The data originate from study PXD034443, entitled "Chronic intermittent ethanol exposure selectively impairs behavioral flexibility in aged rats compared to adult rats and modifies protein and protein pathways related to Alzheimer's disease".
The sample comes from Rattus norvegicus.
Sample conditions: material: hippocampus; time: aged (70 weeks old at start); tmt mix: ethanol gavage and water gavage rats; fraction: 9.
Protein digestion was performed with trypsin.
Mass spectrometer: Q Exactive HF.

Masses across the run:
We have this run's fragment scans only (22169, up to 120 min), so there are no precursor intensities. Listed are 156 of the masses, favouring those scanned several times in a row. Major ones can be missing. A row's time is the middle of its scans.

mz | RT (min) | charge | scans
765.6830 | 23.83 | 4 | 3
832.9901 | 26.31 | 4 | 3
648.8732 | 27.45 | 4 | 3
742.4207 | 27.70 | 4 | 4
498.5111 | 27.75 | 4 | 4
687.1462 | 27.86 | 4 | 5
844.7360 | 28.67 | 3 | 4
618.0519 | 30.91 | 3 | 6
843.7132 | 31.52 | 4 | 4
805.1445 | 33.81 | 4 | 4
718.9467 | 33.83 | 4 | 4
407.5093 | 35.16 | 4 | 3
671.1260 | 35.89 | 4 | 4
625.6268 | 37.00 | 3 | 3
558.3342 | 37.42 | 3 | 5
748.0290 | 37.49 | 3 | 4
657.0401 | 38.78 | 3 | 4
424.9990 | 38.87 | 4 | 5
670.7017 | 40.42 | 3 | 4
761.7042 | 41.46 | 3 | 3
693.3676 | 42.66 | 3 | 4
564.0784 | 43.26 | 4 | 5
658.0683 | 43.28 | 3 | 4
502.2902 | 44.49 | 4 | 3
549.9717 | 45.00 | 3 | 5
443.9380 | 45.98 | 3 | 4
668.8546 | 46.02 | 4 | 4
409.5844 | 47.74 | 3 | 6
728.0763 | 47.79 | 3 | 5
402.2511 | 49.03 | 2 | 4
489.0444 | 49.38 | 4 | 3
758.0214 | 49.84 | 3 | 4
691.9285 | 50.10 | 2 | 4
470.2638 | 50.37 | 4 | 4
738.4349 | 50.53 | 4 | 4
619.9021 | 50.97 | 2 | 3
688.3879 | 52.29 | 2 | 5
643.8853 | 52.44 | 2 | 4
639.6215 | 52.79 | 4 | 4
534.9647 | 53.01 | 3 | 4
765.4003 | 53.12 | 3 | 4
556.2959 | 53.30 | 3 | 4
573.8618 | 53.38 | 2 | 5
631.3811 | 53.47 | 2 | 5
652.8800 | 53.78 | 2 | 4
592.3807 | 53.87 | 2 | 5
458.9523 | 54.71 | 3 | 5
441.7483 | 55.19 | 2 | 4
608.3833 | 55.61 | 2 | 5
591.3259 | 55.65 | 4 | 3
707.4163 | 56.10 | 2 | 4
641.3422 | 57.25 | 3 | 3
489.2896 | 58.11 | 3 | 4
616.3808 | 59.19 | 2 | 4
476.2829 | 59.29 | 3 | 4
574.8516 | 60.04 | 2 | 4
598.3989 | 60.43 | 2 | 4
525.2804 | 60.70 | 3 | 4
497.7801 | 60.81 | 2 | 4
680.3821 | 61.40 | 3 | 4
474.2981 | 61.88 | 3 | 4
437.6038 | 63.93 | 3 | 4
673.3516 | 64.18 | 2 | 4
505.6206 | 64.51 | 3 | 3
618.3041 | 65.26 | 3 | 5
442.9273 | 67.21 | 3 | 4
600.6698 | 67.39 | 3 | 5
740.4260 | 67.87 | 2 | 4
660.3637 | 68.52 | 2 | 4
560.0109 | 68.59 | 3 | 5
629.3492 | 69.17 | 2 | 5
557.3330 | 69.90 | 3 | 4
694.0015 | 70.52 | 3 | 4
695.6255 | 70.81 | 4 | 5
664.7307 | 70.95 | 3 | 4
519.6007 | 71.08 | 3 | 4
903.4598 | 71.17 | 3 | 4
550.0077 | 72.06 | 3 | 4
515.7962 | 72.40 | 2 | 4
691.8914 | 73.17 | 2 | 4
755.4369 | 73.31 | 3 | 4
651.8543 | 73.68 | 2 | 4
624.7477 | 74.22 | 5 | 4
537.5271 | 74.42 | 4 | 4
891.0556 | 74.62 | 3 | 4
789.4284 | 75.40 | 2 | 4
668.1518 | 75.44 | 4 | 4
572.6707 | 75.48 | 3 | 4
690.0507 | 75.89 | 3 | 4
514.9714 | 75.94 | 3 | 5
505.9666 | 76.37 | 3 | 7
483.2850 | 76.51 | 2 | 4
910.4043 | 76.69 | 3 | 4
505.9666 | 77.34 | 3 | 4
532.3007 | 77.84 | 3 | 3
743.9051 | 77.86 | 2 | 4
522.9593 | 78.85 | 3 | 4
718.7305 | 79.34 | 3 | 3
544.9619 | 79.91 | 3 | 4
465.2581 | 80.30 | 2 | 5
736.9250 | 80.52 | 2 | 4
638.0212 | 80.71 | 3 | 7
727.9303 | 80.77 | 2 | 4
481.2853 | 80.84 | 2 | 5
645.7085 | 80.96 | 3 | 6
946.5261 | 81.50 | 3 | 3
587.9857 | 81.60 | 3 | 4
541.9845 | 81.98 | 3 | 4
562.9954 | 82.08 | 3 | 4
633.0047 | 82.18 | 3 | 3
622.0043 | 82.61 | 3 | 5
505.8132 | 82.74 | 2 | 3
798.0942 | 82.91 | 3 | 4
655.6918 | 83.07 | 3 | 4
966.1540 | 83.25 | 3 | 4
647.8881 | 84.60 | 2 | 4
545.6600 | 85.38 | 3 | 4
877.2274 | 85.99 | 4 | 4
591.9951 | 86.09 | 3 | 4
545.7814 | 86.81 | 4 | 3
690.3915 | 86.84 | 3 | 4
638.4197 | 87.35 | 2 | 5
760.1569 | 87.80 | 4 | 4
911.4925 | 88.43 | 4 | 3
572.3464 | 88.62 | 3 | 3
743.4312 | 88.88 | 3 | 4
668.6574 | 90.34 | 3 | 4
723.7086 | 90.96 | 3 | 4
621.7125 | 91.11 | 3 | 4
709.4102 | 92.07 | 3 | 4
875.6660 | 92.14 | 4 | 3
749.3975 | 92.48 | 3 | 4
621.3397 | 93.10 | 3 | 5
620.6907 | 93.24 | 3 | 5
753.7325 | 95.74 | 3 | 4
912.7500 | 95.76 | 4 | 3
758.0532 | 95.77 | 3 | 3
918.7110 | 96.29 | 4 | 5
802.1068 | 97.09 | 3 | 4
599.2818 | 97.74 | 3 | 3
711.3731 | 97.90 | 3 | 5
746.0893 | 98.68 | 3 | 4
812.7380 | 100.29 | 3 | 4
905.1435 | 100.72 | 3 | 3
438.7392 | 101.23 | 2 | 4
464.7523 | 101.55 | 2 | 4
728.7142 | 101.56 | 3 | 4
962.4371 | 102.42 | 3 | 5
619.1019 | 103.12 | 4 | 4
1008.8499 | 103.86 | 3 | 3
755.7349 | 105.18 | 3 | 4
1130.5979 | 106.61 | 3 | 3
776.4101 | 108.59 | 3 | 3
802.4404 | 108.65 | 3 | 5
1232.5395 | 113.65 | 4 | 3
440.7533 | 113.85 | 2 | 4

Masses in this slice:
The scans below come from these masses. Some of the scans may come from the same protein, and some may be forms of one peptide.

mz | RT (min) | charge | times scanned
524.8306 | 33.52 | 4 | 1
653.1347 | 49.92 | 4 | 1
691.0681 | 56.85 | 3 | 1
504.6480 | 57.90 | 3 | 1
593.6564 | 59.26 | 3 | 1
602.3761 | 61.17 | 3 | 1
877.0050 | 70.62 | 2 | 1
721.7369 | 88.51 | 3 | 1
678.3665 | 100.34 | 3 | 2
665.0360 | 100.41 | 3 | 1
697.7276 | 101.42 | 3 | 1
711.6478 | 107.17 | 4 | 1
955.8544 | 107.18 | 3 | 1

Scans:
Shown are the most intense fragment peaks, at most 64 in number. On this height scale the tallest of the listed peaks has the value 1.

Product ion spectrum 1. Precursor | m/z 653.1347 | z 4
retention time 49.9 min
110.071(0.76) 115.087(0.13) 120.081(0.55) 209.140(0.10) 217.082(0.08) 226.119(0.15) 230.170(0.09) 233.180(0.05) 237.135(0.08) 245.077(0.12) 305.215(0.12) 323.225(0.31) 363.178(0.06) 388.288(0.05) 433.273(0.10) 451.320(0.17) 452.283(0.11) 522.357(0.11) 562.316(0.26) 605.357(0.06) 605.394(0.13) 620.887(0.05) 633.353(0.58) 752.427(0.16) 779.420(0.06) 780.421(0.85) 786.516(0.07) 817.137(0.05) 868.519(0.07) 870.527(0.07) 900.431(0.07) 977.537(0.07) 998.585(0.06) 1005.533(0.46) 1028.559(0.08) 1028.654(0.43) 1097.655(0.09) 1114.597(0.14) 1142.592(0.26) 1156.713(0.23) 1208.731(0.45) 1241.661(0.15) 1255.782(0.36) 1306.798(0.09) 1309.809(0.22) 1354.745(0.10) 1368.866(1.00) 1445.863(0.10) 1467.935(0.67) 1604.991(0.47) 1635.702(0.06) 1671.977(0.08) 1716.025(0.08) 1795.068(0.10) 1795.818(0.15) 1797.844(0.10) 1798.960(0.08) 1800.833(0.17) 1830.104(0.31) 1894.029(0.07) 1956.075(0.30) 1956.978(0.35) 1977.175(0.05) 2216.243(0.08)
Fragment ions: 451.320: y1 +K(tmtpro), 1028.654: y6, 1156.713: y7 +Q, 1255.782: y8 +V, 1368.866: y9 +L, 1467.935: y10 +V, 1604.991: y11 +H, 1830.104: y13 +PQ, 1977.175: y14 +F, 433.273: b1 +(tmtpro)-Q, 562.316: b2 +E, 633.353: b3 +A, 780.421: b4 +F, 1005.533: b6 +PQ, 1142.592: b7 +H, 1241.661: b8 +V, 1354.745: b9 +L, 786.516: y4-NH3, 1716.025: y12-NH3, 605.357: a3, 752.427: a4, 977.537: a6, 1114.597: a7, 209.140: HV-CO internal, 226.119: PQ internal, 237.135: HV internal, 363.178: PQH internal, 110.071: H immonium, 120.081: F immonium, 305.215: cleaved tag
Best candidate: (tmtpro)-QEAFPQHVLVQPQPVRK(tmtpro) (99%)
Protein: Myocardin related transcription factor B (Mrtfb, A0A8I6GJE3)

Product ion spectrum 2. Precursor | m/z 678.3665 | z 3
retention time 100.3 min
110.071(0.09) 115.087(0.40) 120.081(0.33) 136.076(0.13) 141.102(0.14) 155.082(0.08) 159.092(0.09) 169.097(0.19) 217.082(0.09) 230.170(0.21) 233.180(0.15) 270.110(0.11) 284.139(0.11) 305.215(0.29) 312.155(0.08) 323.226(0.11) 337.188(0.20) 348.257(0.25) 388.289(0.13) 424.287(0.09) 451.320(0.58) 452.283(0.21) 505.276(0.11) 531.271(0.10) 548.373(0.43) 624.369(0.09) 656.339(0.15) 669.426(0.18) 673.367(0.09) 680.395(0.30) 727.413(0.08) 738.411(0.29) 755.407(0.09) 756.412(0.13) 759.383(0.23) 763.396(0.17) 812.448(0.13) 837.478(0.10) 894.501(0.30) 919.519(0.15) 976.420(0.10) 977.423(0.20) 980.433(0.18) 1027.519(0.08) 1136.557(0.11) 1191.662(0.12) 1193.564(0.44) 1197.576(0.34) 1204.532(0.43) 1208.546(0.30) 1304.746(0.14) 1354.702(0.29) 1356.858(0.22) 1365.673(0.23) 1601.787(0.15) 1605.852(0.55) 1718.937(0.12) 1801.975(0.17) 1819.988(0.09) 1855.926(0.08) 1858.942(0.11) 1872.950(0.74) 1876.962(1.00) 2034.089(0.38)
Fragment ions: 451.320: y1 +K(tmtpro), 669.426: y3 +AF, 452.283: b1 +(tmtpro)-F, 680.395: b3 +LD, 1136.557: b7, 424.287: a1, 120.081: F immonium, 305.215: cleaved tag
Best candidate: (tmtpro)-FLDTAFDLDAFK(tmtpro) + a sodium ion in place of a proton (+21.982 Da) (site open) (40%); or other (60%)
Protein: 2-oxoglutarate dehydrogenase complex component E1 (Ogdh, Q5XI78), if the peptide is right

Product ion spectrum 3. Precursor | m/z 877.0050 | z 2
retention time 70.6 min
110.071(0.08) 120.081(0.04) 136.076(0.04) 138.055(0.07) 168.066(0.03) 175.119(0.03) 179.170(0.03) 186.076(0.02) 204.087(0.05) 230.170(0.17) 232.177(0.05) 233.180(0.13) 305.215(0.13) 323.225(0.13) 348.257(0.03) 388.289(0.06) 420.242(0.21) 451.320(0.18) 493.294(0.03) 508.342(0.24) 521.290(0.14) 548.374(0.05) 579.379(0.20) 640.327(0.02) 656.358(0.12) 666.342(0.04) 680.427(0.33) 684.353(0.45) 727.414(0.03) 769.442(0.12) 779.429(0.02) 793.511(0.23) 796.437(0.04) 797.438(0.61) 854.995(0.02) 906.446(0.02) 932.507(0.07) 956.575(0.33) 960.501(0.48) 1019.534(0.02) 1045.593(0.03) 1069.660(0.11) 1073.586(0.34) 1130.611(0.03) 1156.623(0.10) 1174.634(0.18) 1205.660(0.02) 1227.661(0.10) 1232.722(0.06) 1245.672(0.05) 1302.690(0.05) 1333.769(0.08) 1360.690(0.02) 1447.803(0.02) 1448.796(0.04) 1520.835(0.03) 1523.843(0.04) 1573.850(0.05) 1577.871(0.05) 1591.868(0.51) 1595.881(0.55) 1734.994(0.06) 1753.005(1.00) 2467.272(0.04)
Fragment ions: 451.320: y1 +K(tmtpro), 508.342: y2 +G, 579.379: y3 +A, 680.427: y4 +T, 793.511: y5 +L, 956.575: y6 +Y, 1069.660: y7 +I, 1232.722: y8 +Y, 1333.769: y9 +T, 420.242: b1 +(tmtpro)-D, 521.290: b2 +T, 684.353: b3 +Y, 797.438: b4 +I, 960.501: b5 +Y, 1073.586: b6 +L, 1174.634: b7 +T, 1245.672: b8 +A, 1302.690: b9 +G, 666.342: b3-H2O, 779.429: b4-H2O, 1156.623: b7-H2O, 1227.661: b8-H2O, 493.294: a2, 656.358: a3, 769.442: a4, 932.507: a5, 1045.593: a6, 1753.005: p, 136.076: Y immonium, 305.215: cleaved tag
Best candidate: (tmtpro)-DTYIYLTAGK(tmtpro) (99%)
Protein: Plexin C1 (Plxnc1, A0A8I5ZKT8)

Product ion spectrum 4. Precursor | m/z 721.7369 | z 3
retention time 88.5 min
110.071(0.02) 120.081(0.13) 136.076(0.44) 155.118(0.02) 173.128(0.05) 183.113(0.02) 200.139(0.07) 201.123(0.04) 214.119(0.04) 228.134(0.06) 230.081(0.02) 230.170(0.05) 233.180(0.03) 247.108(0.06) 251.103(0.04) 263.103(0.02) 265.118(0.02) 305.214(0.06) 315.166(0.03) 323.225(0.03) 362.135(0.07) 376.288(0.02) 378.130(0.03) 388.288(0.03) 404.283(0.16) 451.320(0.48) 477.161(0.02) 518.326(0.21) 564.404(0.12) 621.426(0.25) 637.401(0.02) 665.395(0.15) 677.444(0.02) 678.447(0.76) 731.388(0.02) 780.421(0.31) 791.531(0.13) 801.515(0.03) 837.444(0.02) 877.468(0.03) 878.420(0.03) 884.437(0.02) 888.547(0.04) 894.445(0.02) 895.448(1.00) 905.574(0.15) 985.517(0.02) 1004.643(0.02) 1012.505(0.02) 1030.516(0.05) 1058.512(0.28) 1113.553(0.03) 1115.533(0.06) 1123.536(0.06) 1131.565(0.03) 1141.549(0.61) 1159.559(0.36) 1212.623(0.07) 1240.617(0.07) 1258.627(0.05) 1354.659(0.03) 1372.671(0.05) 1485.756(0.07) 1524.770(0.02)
Fragment ions: 451.320: y1 +K(tmtpro), 564.404: y2 +L, 621.426: y3 +G, 678.447: y4 +G, 791.531: y5 +L, 905.574: y6 +N, 1004.643: y7 +V, 404.283: b1 +(tmtpro)-V, 518.326: b2 +N, 665.395: b3 +F, 780.421: b4 +D, 895.448: b5 +D, 1058.512: b6 +Y, 1159.559: b7 +T, 1258.627: b8 +V, 1372.671: b9 +N, 1485.756: b10 +L, 888.547: y6-NH3, 878.420: b5-NH3, 1141.549: b7-H2O, 1240.617: b8-H2O, 1354.659: b9-H2O, 1524.770: b11-H2O, 376.288: a1, 637.401: a3, 1030.516: a6, 1131.565: a7, 173.128: TV-CO internal, 183.113: TV-H2O internal, 200.139: NL-CO internal, 201.123: TV internal, 214.119: VN internal, 228.134: NL internal, 247.108: YT-H2O internal, 263.103: FD internal, 265.118: YT internal, 315.166: TVN internal, 378.130: FDD internal, 120.081: F immonium, 136.076: Y immonium, 305.214: cleaved tag
Best candidate: (tmtpro)-VNFDDYTVNLGGLK(tmtpro) (99%)
Protein: Glutamine--fructose-6-phosphate aminotransferase [isomerizing] 1 (Gfpt1, P82808)

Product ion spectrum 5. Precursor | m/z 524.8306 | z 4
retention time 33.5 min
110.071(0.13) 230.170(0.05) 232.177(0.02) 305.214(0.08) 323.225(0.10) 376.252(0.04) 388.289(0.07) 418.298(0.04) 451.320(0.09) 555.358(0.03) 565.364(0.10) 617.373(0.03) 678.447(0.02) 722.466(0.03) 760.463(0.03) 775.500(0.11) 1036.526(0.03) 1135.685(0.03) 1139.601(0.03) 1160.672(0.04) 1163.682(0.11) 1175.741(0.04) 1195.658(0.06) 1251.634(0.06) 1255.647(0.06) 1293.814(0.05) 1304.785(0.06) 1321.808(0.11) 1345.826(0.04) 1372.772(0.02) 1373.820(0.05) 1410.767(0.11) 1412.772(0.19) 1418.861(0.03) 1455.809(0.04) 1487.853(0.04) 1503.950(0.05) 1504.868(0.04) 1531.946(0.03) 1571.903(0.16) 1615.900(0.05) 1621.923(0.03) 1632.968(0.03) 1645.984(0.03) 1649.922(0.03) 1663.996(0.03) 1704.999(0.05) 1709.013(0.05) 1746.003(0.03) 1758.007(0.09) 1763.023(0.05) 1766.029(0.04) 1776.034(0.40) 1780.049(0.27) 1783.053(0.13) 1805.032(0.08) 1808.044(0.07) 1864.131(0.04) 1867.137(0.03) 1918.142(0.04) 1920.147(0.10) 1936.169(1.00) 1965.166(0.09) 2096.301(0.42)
Fragment ions: 451.320: y1 +K(tmtpro), 565.364: y2 +N, 678.447: y3 +I, 775.500: y4 +P, 760.463: b4, 1321.808: b6 +K(tmtpro)E, 1418.861: b7 +P, 1531.946: b8 +I, 1645.984: b9 +N, 1175.741: b5-NH3, 1304.785: b6-NH3, 1293.814: a6, 1503.950: a8, 2096.301: p, 305.214: cleaved tag
Best candidate: (tmtpro)-RVAEK(tmtpro)EPINK(tmtpro) (90%)
Protein: Active breakpoint cluster region-related protein (Abr, A0A0G2JTR4)

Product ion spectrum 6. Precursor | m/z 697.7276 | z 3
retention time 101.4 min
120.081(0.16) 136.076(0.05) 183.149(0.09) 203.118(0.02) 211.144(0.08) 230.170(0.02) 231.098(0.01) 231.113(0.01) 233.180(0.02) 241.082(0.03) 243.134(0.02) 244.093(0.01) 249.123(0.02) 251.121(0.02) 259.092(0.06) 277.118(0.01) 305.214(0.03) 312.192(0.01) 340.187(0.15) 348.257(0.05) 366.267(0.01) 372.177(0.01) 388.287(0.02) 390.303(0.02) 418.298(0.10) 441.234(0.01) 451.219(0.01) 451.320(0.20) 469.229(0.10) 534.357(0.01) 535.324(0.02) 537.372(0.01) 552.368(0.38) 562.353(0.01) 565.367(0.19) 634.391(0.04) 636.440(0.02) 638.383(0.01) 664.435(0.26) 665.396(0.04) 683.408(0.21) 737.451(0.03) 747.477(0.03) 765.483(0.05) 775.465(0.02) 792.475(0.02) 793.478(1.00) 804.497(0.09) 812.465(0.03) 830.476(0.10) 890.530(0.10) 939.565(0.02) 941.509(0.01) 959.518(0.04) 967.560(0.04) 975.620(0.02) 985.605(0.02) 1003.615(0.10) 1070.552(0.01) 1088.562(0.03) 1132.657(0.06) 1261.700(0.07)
Fragment ions: 451.320: y1 +K(tmtpro), 552.368: y2 +T, 683.408: y3 +M, 830.476: y4 +F, 959.518: y5 +E, 1088.562: y6 +E, 418.298: b1 +(tmtpro)-L, 565.367: b2 +F, 664.435: b3 +V, 793.478: b4 +E, 890.530: b5 +P, 1003.615: b6 +L, 1132.657: b7 +E, 1261.700: b8 +E, 534.357: y2-H2O, 665.396: y3-H2O, 812.465: y4-H2O, 941.509: y5-H2O, 1070.552: y6-H2O, 775.465: b4-H2O, 985.605: b6-H2O, 390.303: a1, 537.372: a2, 636.440: a3, 765.483: a4, 975.620: a6, 183.149: PL-CO internal, 211.144: PL internal, 231.098: EE-CO internal, 241.082: EE-H2O internal, 243.134: LE internal, 249.123: EF-CO internal, 259.092: EE internal, 277.118: EF internal, 340.187: EPL internal, 372.177: LEE internal, 469.229: EPLE internal, 120.081: F immonium, 305.214: cleaved tag
Best candidate: (tmtpro)-LFVEPLEEFMTK(tmtpro) (99%)
Protein: Conserved oligomeric Golgi complex subunit 3 (Cog3, A0ABK0LEZ8)

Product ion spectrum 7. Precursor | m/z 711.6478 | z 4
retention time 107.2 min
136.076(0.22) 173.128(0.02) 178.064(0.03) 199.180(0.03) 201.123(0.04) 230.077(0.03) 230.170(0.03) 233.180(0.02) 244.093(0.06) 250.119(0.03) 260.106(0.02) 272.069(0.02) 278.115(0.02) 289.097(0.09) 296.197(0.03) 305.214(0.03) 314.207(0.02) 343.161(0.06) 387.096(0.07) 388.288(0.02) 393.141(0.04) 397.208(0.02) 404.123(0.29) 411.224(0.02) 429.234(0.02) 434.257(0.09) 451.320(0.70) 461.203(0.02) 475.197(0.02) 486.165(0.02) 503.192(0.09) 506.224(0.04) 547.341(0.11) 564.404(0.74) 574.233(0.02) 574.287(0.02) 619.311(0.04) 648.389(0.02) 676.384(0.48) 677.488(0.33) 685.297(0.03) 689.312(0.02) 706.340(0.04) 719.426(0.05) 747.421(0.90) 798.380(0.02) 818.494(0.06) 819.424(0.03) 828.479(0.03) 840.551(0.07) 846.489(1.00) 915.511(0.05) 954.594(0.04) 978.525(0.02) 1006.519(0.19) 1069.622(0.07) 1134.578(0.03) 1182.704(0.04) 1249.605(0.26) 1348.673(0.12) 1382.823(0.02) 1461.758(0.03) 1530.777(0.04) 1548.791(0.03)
Fragment ions: 451.320: y1 +K(tmtpro), 564.404: y2 +I, 677.488: y3 +L, 840.551: y4 +Y, 954.594: y5 +N, 1069.622: y6 +D, 1182.704: y7 +L, 1382.823: y9 +SL, 434.257: b1 +(tmtpro)-E, 547.341: b2 +L, 676.384: b3 +E, 747.421: b4 +A, 846.489: b5 +V, 1006.519: b6 +C(cam), 1134.578: b7 +Q, 1249.605: b8 +D, 1348.673: b9 +V, 1461.758: b10 +L, 1548.791: b11 +S, 828.479: b5-H2O, 1530.777: b11-H2O, 719.426: a4, 818.494: a5, 978.525: a6, 173.128: LS-CO internal, 201.123: LS internal, 230.077: DN internal, 244.093: QD internal, 250.119: NY-CO internal, 260.106: VC(cam) internal, 278.115: NY internal, 289.097: C(cam)Q internal, 296.197: LSL-H2O internal, 314.207: LSL internal, 343.161: QDV internal, 393.141: DNY internal, 404.123: C(cam)QD internal, 429.234: SLLD internal, 503.192: VC(cam)QD internal, 506.224: LDNY internal, 136.076: Y immonium, 305.214: cleaved tag
Best candidate: (tmtpro)-ELEAVC(cam)QDVLSLLDNYLIK(tmtpro) (99%)
Protein: 14-3-3 protein gamma (Ywhag, P61983)

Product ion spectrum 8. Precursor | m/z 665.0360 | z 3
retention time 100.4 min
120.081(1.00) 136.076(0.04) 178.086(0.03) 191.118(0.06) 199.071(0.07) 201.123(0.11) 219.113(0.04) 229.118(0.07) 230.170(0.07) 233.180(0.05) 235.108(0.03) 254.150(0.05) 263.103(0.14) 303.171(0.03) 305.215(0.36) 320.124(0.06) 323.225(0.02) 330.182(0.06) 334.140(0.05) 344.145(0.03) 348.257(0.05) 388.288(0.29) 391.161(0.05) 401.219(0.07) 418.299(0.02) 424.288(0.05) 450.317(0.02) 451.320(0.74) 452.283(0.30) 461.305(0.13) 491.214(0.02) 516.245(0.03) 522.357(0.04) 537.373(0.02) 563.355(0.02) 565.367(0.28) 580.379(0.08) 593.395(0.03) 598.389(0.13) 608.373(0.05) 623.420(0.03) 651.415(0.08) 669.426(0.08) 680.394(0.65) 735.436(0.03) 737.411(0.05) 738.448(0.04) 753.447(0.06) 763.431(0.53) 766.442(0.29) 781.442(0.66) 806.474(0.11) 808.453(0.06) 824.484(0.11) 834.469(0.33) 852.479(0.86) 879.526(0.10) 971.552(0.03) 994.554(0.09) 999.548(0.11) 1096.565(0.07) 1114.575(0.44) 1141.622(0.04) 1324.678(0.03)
Fragment ions: 451.320: y1 +K(tmtpro), 598.389: y2 +F, 669.426: y3 +A, 766.442: y4 +D(-h2o), 879.526: y5 +L, 994.554: y6 +D, 1141.622: y7 +F, 452.283: b1 +(tmtpro)-F, 565.367: b2 +L, 680.394: b3 +D, 781.442: b4 +T, 852.479: b5 +A, 999.548: b6 +F, 1114.575: b7 +D, 1324.678: b9 +LD(-h2o), 580.379: y2-H2O, 651.415: y3-H2O, 763.431: b4-H2O, 834.469: b5-H2O, 1096.565: b7-H2O, 424.288: a1, 537.373: a2, 753.447: a4, 824.484: a5, 971.552: a6, 191.118: AF-CO internal, 201.123: LD-CO internal, 219.113: AF internal, 229.118: LD internal, 235.108: FD-CO internal, 263.103: FD internal, 334.140: AFD internal, 120.081: F immonium, 305.215: cleaved tag
Best candidate: (tmtpro)-FLDTAFDLD(-h2o)AFK(tmtpro) (90%)
Protein: 2-oxoglutarate dehydrogenase complex component E1 (Ogdh, Q5XI78)

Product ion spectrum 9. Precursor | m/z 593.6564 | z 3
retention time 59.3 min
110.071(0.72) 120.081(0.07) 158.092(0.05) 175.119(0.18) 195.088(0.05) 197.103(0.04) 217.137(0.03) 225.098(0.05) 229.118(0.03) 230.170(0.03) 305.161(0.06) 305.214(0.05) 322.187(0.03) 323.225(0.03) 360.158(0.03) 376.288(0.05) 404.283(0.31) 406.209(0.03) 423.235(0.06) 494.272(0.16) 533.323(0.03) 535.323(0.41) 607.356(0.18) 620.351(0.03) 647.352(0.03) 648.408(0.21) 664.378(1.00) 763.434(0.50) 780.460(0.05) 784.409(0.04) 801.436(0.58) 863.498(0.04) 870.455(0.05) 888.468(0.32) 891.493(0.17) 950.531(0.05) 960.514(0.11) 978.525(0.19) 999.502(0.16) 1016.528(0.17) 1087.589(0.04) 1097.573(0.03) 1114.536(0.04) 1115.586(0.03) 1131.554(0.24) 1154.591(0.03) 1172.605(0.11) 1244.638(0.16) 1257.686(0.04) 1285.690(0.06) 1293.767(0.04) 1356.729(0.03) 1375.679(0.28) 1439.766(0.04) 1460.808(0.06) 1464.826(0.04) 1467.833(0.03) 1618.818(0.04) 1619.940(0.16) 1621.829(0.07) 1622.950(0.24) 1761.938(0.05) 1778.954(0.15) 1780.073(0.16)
Fragment ions: 175.119: y1 +R, 322.187: y2 +F, 423.235: y3 +T, 494.272: y4 +A, 607.356: y5 +L, 664.378: y6 +G, 801.436: y7 +H, 888.468: y8 +S, 1016.528: y9 +Q, 1131.554: y10 +D, 1244.638: y11 +L, 1375.679: y12 +M, 404.283: b1 +(tmtpro)-V, 535.323: b2 +M, 648.408: b3 +L, 763.434: b4 +D, 891.493: b5 +Q, 978.525: b6 +S, 1115.586: b7 +H, 1172.605: b8 +G, 1285.690: b9 +L, 1356.729: b10 +A, 158.092: y1-NH3, 305.161: y2-NH3, 406.209: y3-NH3, 647.352: y6-NH3, 784.409: y7-NH3, 870.455: y8-H2O, 999.502: y9-NH3, 1114.536: y10-NH3, 960.514: b6-H2O, 1097.573: b7-H2O, 1154.591: b8-H2O, 1439.766: b11-H2O, 376.288: a1, 863.498: a5, 950.531: a6, 1087.589: a7, 1778.954: p, 195.088: HG internal, 197.103: SH-CO internal, 225.098: SH internal, 229.118: LD internal, 360.158: MLD internal, 110.071: H immonium, 120.081: F immonium, 305.214: cleaved tag
Best candidate: (tmtpro)-VMLDQSHGLATFR (99%)
Protein: Gamma-glutamylaminecyclotransferase (Ggact, Q4KM86)

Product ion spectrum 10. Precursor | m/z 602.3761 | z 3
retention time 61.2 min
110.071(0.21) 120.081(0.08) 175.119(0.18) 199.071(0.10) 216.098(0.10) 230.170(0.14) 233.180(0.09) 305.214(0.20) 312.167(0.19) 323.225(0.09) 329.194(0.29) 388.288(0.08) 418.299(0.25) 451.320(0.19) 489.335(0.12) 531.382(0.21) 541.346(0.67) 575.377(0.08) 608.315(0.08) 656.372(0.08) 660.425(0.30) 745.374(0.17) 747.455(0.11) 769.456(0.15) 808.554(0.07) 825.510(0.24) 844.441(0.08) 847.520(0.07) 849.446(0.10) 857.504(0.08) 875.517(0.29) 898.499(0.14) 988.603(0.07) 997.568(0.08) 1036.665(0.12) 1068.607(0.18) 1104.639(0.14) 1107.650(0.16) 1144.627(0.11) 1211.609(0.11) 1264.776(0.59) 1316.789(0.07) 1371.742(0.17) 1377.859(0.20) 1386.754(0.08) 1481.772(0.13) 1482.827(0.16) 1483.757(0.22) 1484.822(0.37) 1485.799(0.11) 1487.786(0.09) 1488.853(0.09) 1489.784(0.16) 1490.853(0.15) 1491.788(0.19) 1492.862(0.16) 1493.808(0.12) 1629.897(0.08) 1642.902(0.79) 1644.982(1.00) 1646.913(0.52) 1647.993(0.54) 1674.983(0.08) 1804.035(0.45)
Fragment ions: 175.119: y1 +R, 329.194: y3 +PG, 541.346: y5 +LV, 656.372: y6 +D, 769.456: y7 +L, 898.499: y8 +E, 997.568: y9 +V, 1068.607: y10 +A, 808.554: b2 +(tmtpro)-K(tmtpro)A, 1036.665: b4 +VE, 575.377: b5²⁺ +L, 1264.776: b6 +D, 1377.859: b7 +L, 312.167: y3-NH3, 305.214: cleaved tag
Best candidate: (tmtpro)-K(tmtpro)AVELDLVPGR (99%)
Protein: Transcription initiation factor IIB (Gtf2b, P62916)

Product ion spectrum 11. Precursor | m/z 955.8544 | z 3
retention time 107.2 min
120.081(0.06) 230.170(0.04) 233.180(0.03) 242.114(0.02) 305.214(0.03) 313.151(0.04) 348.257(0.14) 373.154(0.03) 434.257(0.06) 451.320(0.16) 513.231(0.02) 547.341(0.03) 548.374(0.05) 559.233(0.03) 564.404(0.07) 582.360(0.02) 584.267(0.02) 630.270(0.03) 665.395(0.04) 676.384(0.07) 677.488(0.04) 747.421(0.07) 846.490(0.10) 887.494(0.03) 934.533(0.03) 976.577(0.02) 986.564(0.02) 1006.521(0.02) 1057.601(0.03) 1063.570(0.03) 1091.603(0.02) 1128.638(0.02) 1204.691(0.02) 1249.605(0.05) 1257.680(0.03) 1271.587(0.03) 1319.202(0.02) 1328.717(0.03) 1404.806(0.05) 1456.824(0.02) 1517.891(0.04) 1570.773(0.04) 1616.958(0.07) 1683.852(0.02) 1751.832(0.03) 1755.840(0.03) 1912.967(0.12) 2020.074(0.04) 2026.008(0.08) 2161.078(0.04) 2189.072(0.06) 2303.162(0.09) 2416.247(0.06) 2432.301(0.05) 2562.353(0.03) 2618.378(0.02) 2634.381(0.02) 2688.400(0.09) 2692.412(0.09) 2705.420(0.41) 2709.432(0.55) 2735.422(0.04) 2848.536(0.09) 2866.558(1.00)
Against scan 7, the neutral mass is about 21.98 Da heavier. The peaks in common include that scan's b3, b4, b5, b6, b8, y1, y2 and y3. Moved by the same mass: that scan's y6 to 1091.603, y7 to 1204.691, y9 to 1404.806.
Fragment ions: 451.320: y1 +K(tmtpro), 564.404: y2 +I, 677.488: y3 +L, 1091.603: y6 +D(na)NY, 1204.691: y7 +L, 1404.806: y9 +SL, 1517.891: y10 +L, 1616.958: y11 +V, 2020.074: y14 +C(cam)QD, 2432.301: y18, 434.257: b1 +(tmtpro)-E, 547.341: b2 +L, 676.384: b3 +E, 747.421: b4 +A, 846.490: b5 +V, 1006.521: b6 +C(cam), 1249.605: b8 +QD, 2026.008: b15, 2189.072: b16 +Y, 2161.078: a16, 305.214: cleaved tag
Best candidate: (tmtpro)-ELEAVC(cam)QDVLSLLDNYLIK(tmtpro) plus a sodium ion in place of a proton (+21.982 Da), site not determined (90%)
Protein: 14-3-3 protein gamma (Ywhag, P61983)

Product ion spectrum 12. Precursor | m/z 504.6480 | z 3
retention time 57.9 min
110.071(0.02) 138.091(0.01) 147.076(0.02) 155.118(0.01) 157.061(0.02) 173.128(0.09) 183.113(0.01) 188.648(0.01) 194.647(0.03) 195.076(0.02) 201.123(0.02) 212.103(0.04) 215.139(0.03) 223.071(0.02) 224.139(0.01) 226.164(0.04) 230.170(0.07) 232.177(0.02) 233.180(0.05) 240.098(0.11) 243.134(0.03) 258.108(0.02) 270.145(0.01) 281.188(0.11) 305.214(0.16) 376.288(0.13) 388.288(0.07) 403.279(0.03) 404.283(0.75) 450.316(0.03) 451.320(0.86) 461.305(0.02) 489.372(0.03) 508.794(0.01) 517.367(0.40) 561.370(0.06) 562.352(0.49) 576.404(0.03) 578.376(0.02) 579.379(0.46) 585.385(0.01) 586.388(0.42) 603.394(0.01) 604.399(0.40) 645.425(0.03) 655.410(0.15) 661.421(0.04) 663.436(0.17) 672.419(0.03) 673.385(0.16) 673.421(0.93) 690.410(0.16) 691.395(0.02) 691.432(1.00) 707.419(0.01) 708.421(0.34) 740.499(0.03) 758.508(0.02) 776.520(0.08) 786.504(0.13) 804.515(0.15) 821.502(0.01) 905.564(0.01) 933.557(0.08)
Fragment ions: 451.320: y1 +K(tmtpro), 226.164: y1²⁺, 579.379: y2 +Q, 708.421: y3 +E, 821.502: y4 +I, 404.283: b1 +(tmtpro)-V, 517.367: b2 +I, 604.399: b3 +S, 691.432: b4 +S, 804.515: b5 +I, 933.557: b6 +E, 561.370: y2-H2O, 562.352: y2-NH3, 690.410: y3-H2O, 691.395: y3-NH3, 586.388: b3-H2O, 673.421: b4-H2O, 786.504: b5-H2O, 376.288: a1, 489.372: a2, 576.404: a3, 663.436: a4, 776.520: a5, 905.564: a6, 173.128: IS-CO internal, 183.113: IS-H2O internal, 201.123: IS internal, 215.139: IE-CO internal, 240.098: EQ-H2O internal, 243.134: IE internal, 258.108: EQ internal, 305.214: cleaved tag
Best candidate: (tmtpro)-VISSIEQK(tmtpro) (85%); or (tmtpro)-VLSSIEQK(tmtpro) (10%)
Protein: 14-3-3 protein gamma (Ywhag, P61983) (or a close relative)

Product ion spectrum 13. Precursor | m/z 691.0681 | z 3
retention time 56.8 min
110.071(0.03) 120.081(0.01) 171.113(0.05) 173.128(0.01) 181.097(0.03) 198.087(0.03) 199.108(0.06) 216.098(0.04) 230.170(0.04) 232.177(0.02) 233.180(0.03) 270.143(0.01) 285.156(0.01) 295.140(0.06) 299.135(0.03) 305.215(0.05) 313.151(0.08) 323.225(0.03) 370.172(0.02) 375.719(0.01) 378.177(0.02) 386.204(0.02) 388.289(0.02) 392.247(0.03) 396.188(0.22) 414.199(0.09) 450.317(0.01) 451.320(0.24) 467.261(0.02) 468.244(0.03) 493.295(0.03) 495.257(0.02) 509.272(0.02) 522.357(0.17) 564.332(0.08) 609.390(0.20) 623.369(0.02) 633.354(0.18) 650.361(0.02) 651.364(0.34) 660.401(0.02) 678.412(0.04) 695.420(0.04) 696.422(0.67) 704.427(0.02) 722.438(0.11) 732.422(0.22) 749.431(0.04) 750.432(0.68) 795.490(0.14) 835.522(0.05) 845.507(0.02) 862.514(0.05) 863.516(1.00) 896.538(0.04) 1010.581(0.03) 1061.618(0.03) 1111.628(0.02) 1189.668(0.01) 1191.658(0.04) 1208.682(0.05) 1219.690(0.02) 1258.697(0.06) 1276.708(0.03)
Fragment ions: 451.320: y1 +K(tmtpro), 522.357: y2 +A, 609.390: y3 +S, 696.422: y4 +S, 795.490: y5 +V, 896.538: y6 +T, 1010.581: y7 +N, 1111.628: y8 +T, 1208.682: y9 +P, 392.247: b1 +(tmtpro)-S, 493.295: b2 +T, 564.332: b3 +A, 651.364: b4 +S, 750.432: b5 +V, 863.516: b6 +L, 1061.618: b8 +PT, 1276.708: b10 +NT, 678.412: y4-H2O, 1191.658: y9-NH3, 633.354: b4-H2O, 732.422: b5-H2O, 845.507: b6-H2O, 1258.697: b10-H2O, 623.369: a4, 722.438: a5, 835.522: a6, 171.113: PT-CO internal, 181.097: PT-H2O internal, 198.087: TN-H2O internal, 199.108: PT internal, 216.098: TN internal, 295.140: PTN-H2O internal, 313.151: PTN internal, 414.199: PTNT internal, 305.215: cleaved tag
Best candidate: (tmtpro)-STASVLPTNTVSSAK(tmtpro) (99%)
Protein: Myocardin related transcription factor B (Mrtfb, A0A8I6GJE3)

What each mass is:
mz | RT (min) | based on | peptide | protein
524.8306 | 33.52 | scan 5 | (tmtpro)-RVAEK(tmtpro)EPINK(tmtpro) | Abr
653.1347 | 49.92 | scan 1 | (tmtpro)-QEAFPQHVLVQPQPVRK(tmtpro) | Mrtfb
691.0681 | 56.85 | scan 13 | (tmtpro)-STASVLPTNTVSSAK(tmtpro) | Mrtfb
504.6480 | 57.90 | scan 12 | (tmtpro)-VISSIEQK(tmtpro) | Ywhag (or a close relative)
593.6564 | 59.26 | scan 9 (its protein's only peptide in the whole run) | (tmtpro)-VMLDQSHGLATFR | Ggact (rests on one peptide)
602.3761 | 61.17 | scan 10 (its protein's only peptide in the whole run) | (tmtpro)-K(tmtpro)AVELDLVPGR | Gtf2b (rests on one peptide)
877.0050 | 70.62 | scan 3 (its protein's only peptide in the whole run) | (tmtpro)-DTYIYLTAGK(tmtpro) | Plxnc1 (rests on one peptide)
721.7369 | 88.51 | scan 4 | (tmtpro)-VNFDDYTVNLGGLK(tmtpro) | Gfpt1
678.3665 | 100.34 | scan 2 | (tmtpro)-FLDTAFDLDAFK(tmtpro) + a sodium ion in place of a proton (+21.982 Da) (site open) (only a guess) | Ogdh, if the peptide is right
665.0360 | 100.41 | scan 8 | (tmtpro)-FLDTAFDLD(-h2o)AFK(tmtpro) | Ogdh
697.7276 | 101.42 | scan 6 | (tmtpro)-LFVEPLEEFMTK(tmtpro) | Cog3
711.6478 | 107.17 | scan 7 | (tmtpro)-ELEAVC(cam)QDVLSLLDNYLIK(tmtpro) | Ywhag
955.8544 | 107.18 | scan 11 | (tmtpro)-ELEAVC(cam)QDVLSLLDNYLIK(tmtpro), carrying a sodium ion in place of a proton (+21.982 Da) at an undetermined site | Ywhag

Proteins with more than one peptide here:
- Scans 1 and 13: 2 peptides of Myocardin related transcription factor B (Mrtfb, A0A8I6GJE3). These scans cover residues 288-302 and 811-827 of its 1124 residues.
- Scans 7, 11 and 12: 2 peptides of 14-3-3 protein gamma (Ywhag, P61983). These scans cover residues 62-69 and 92-110 of its 247 residues. 1 of the peptides could also come from a close relative.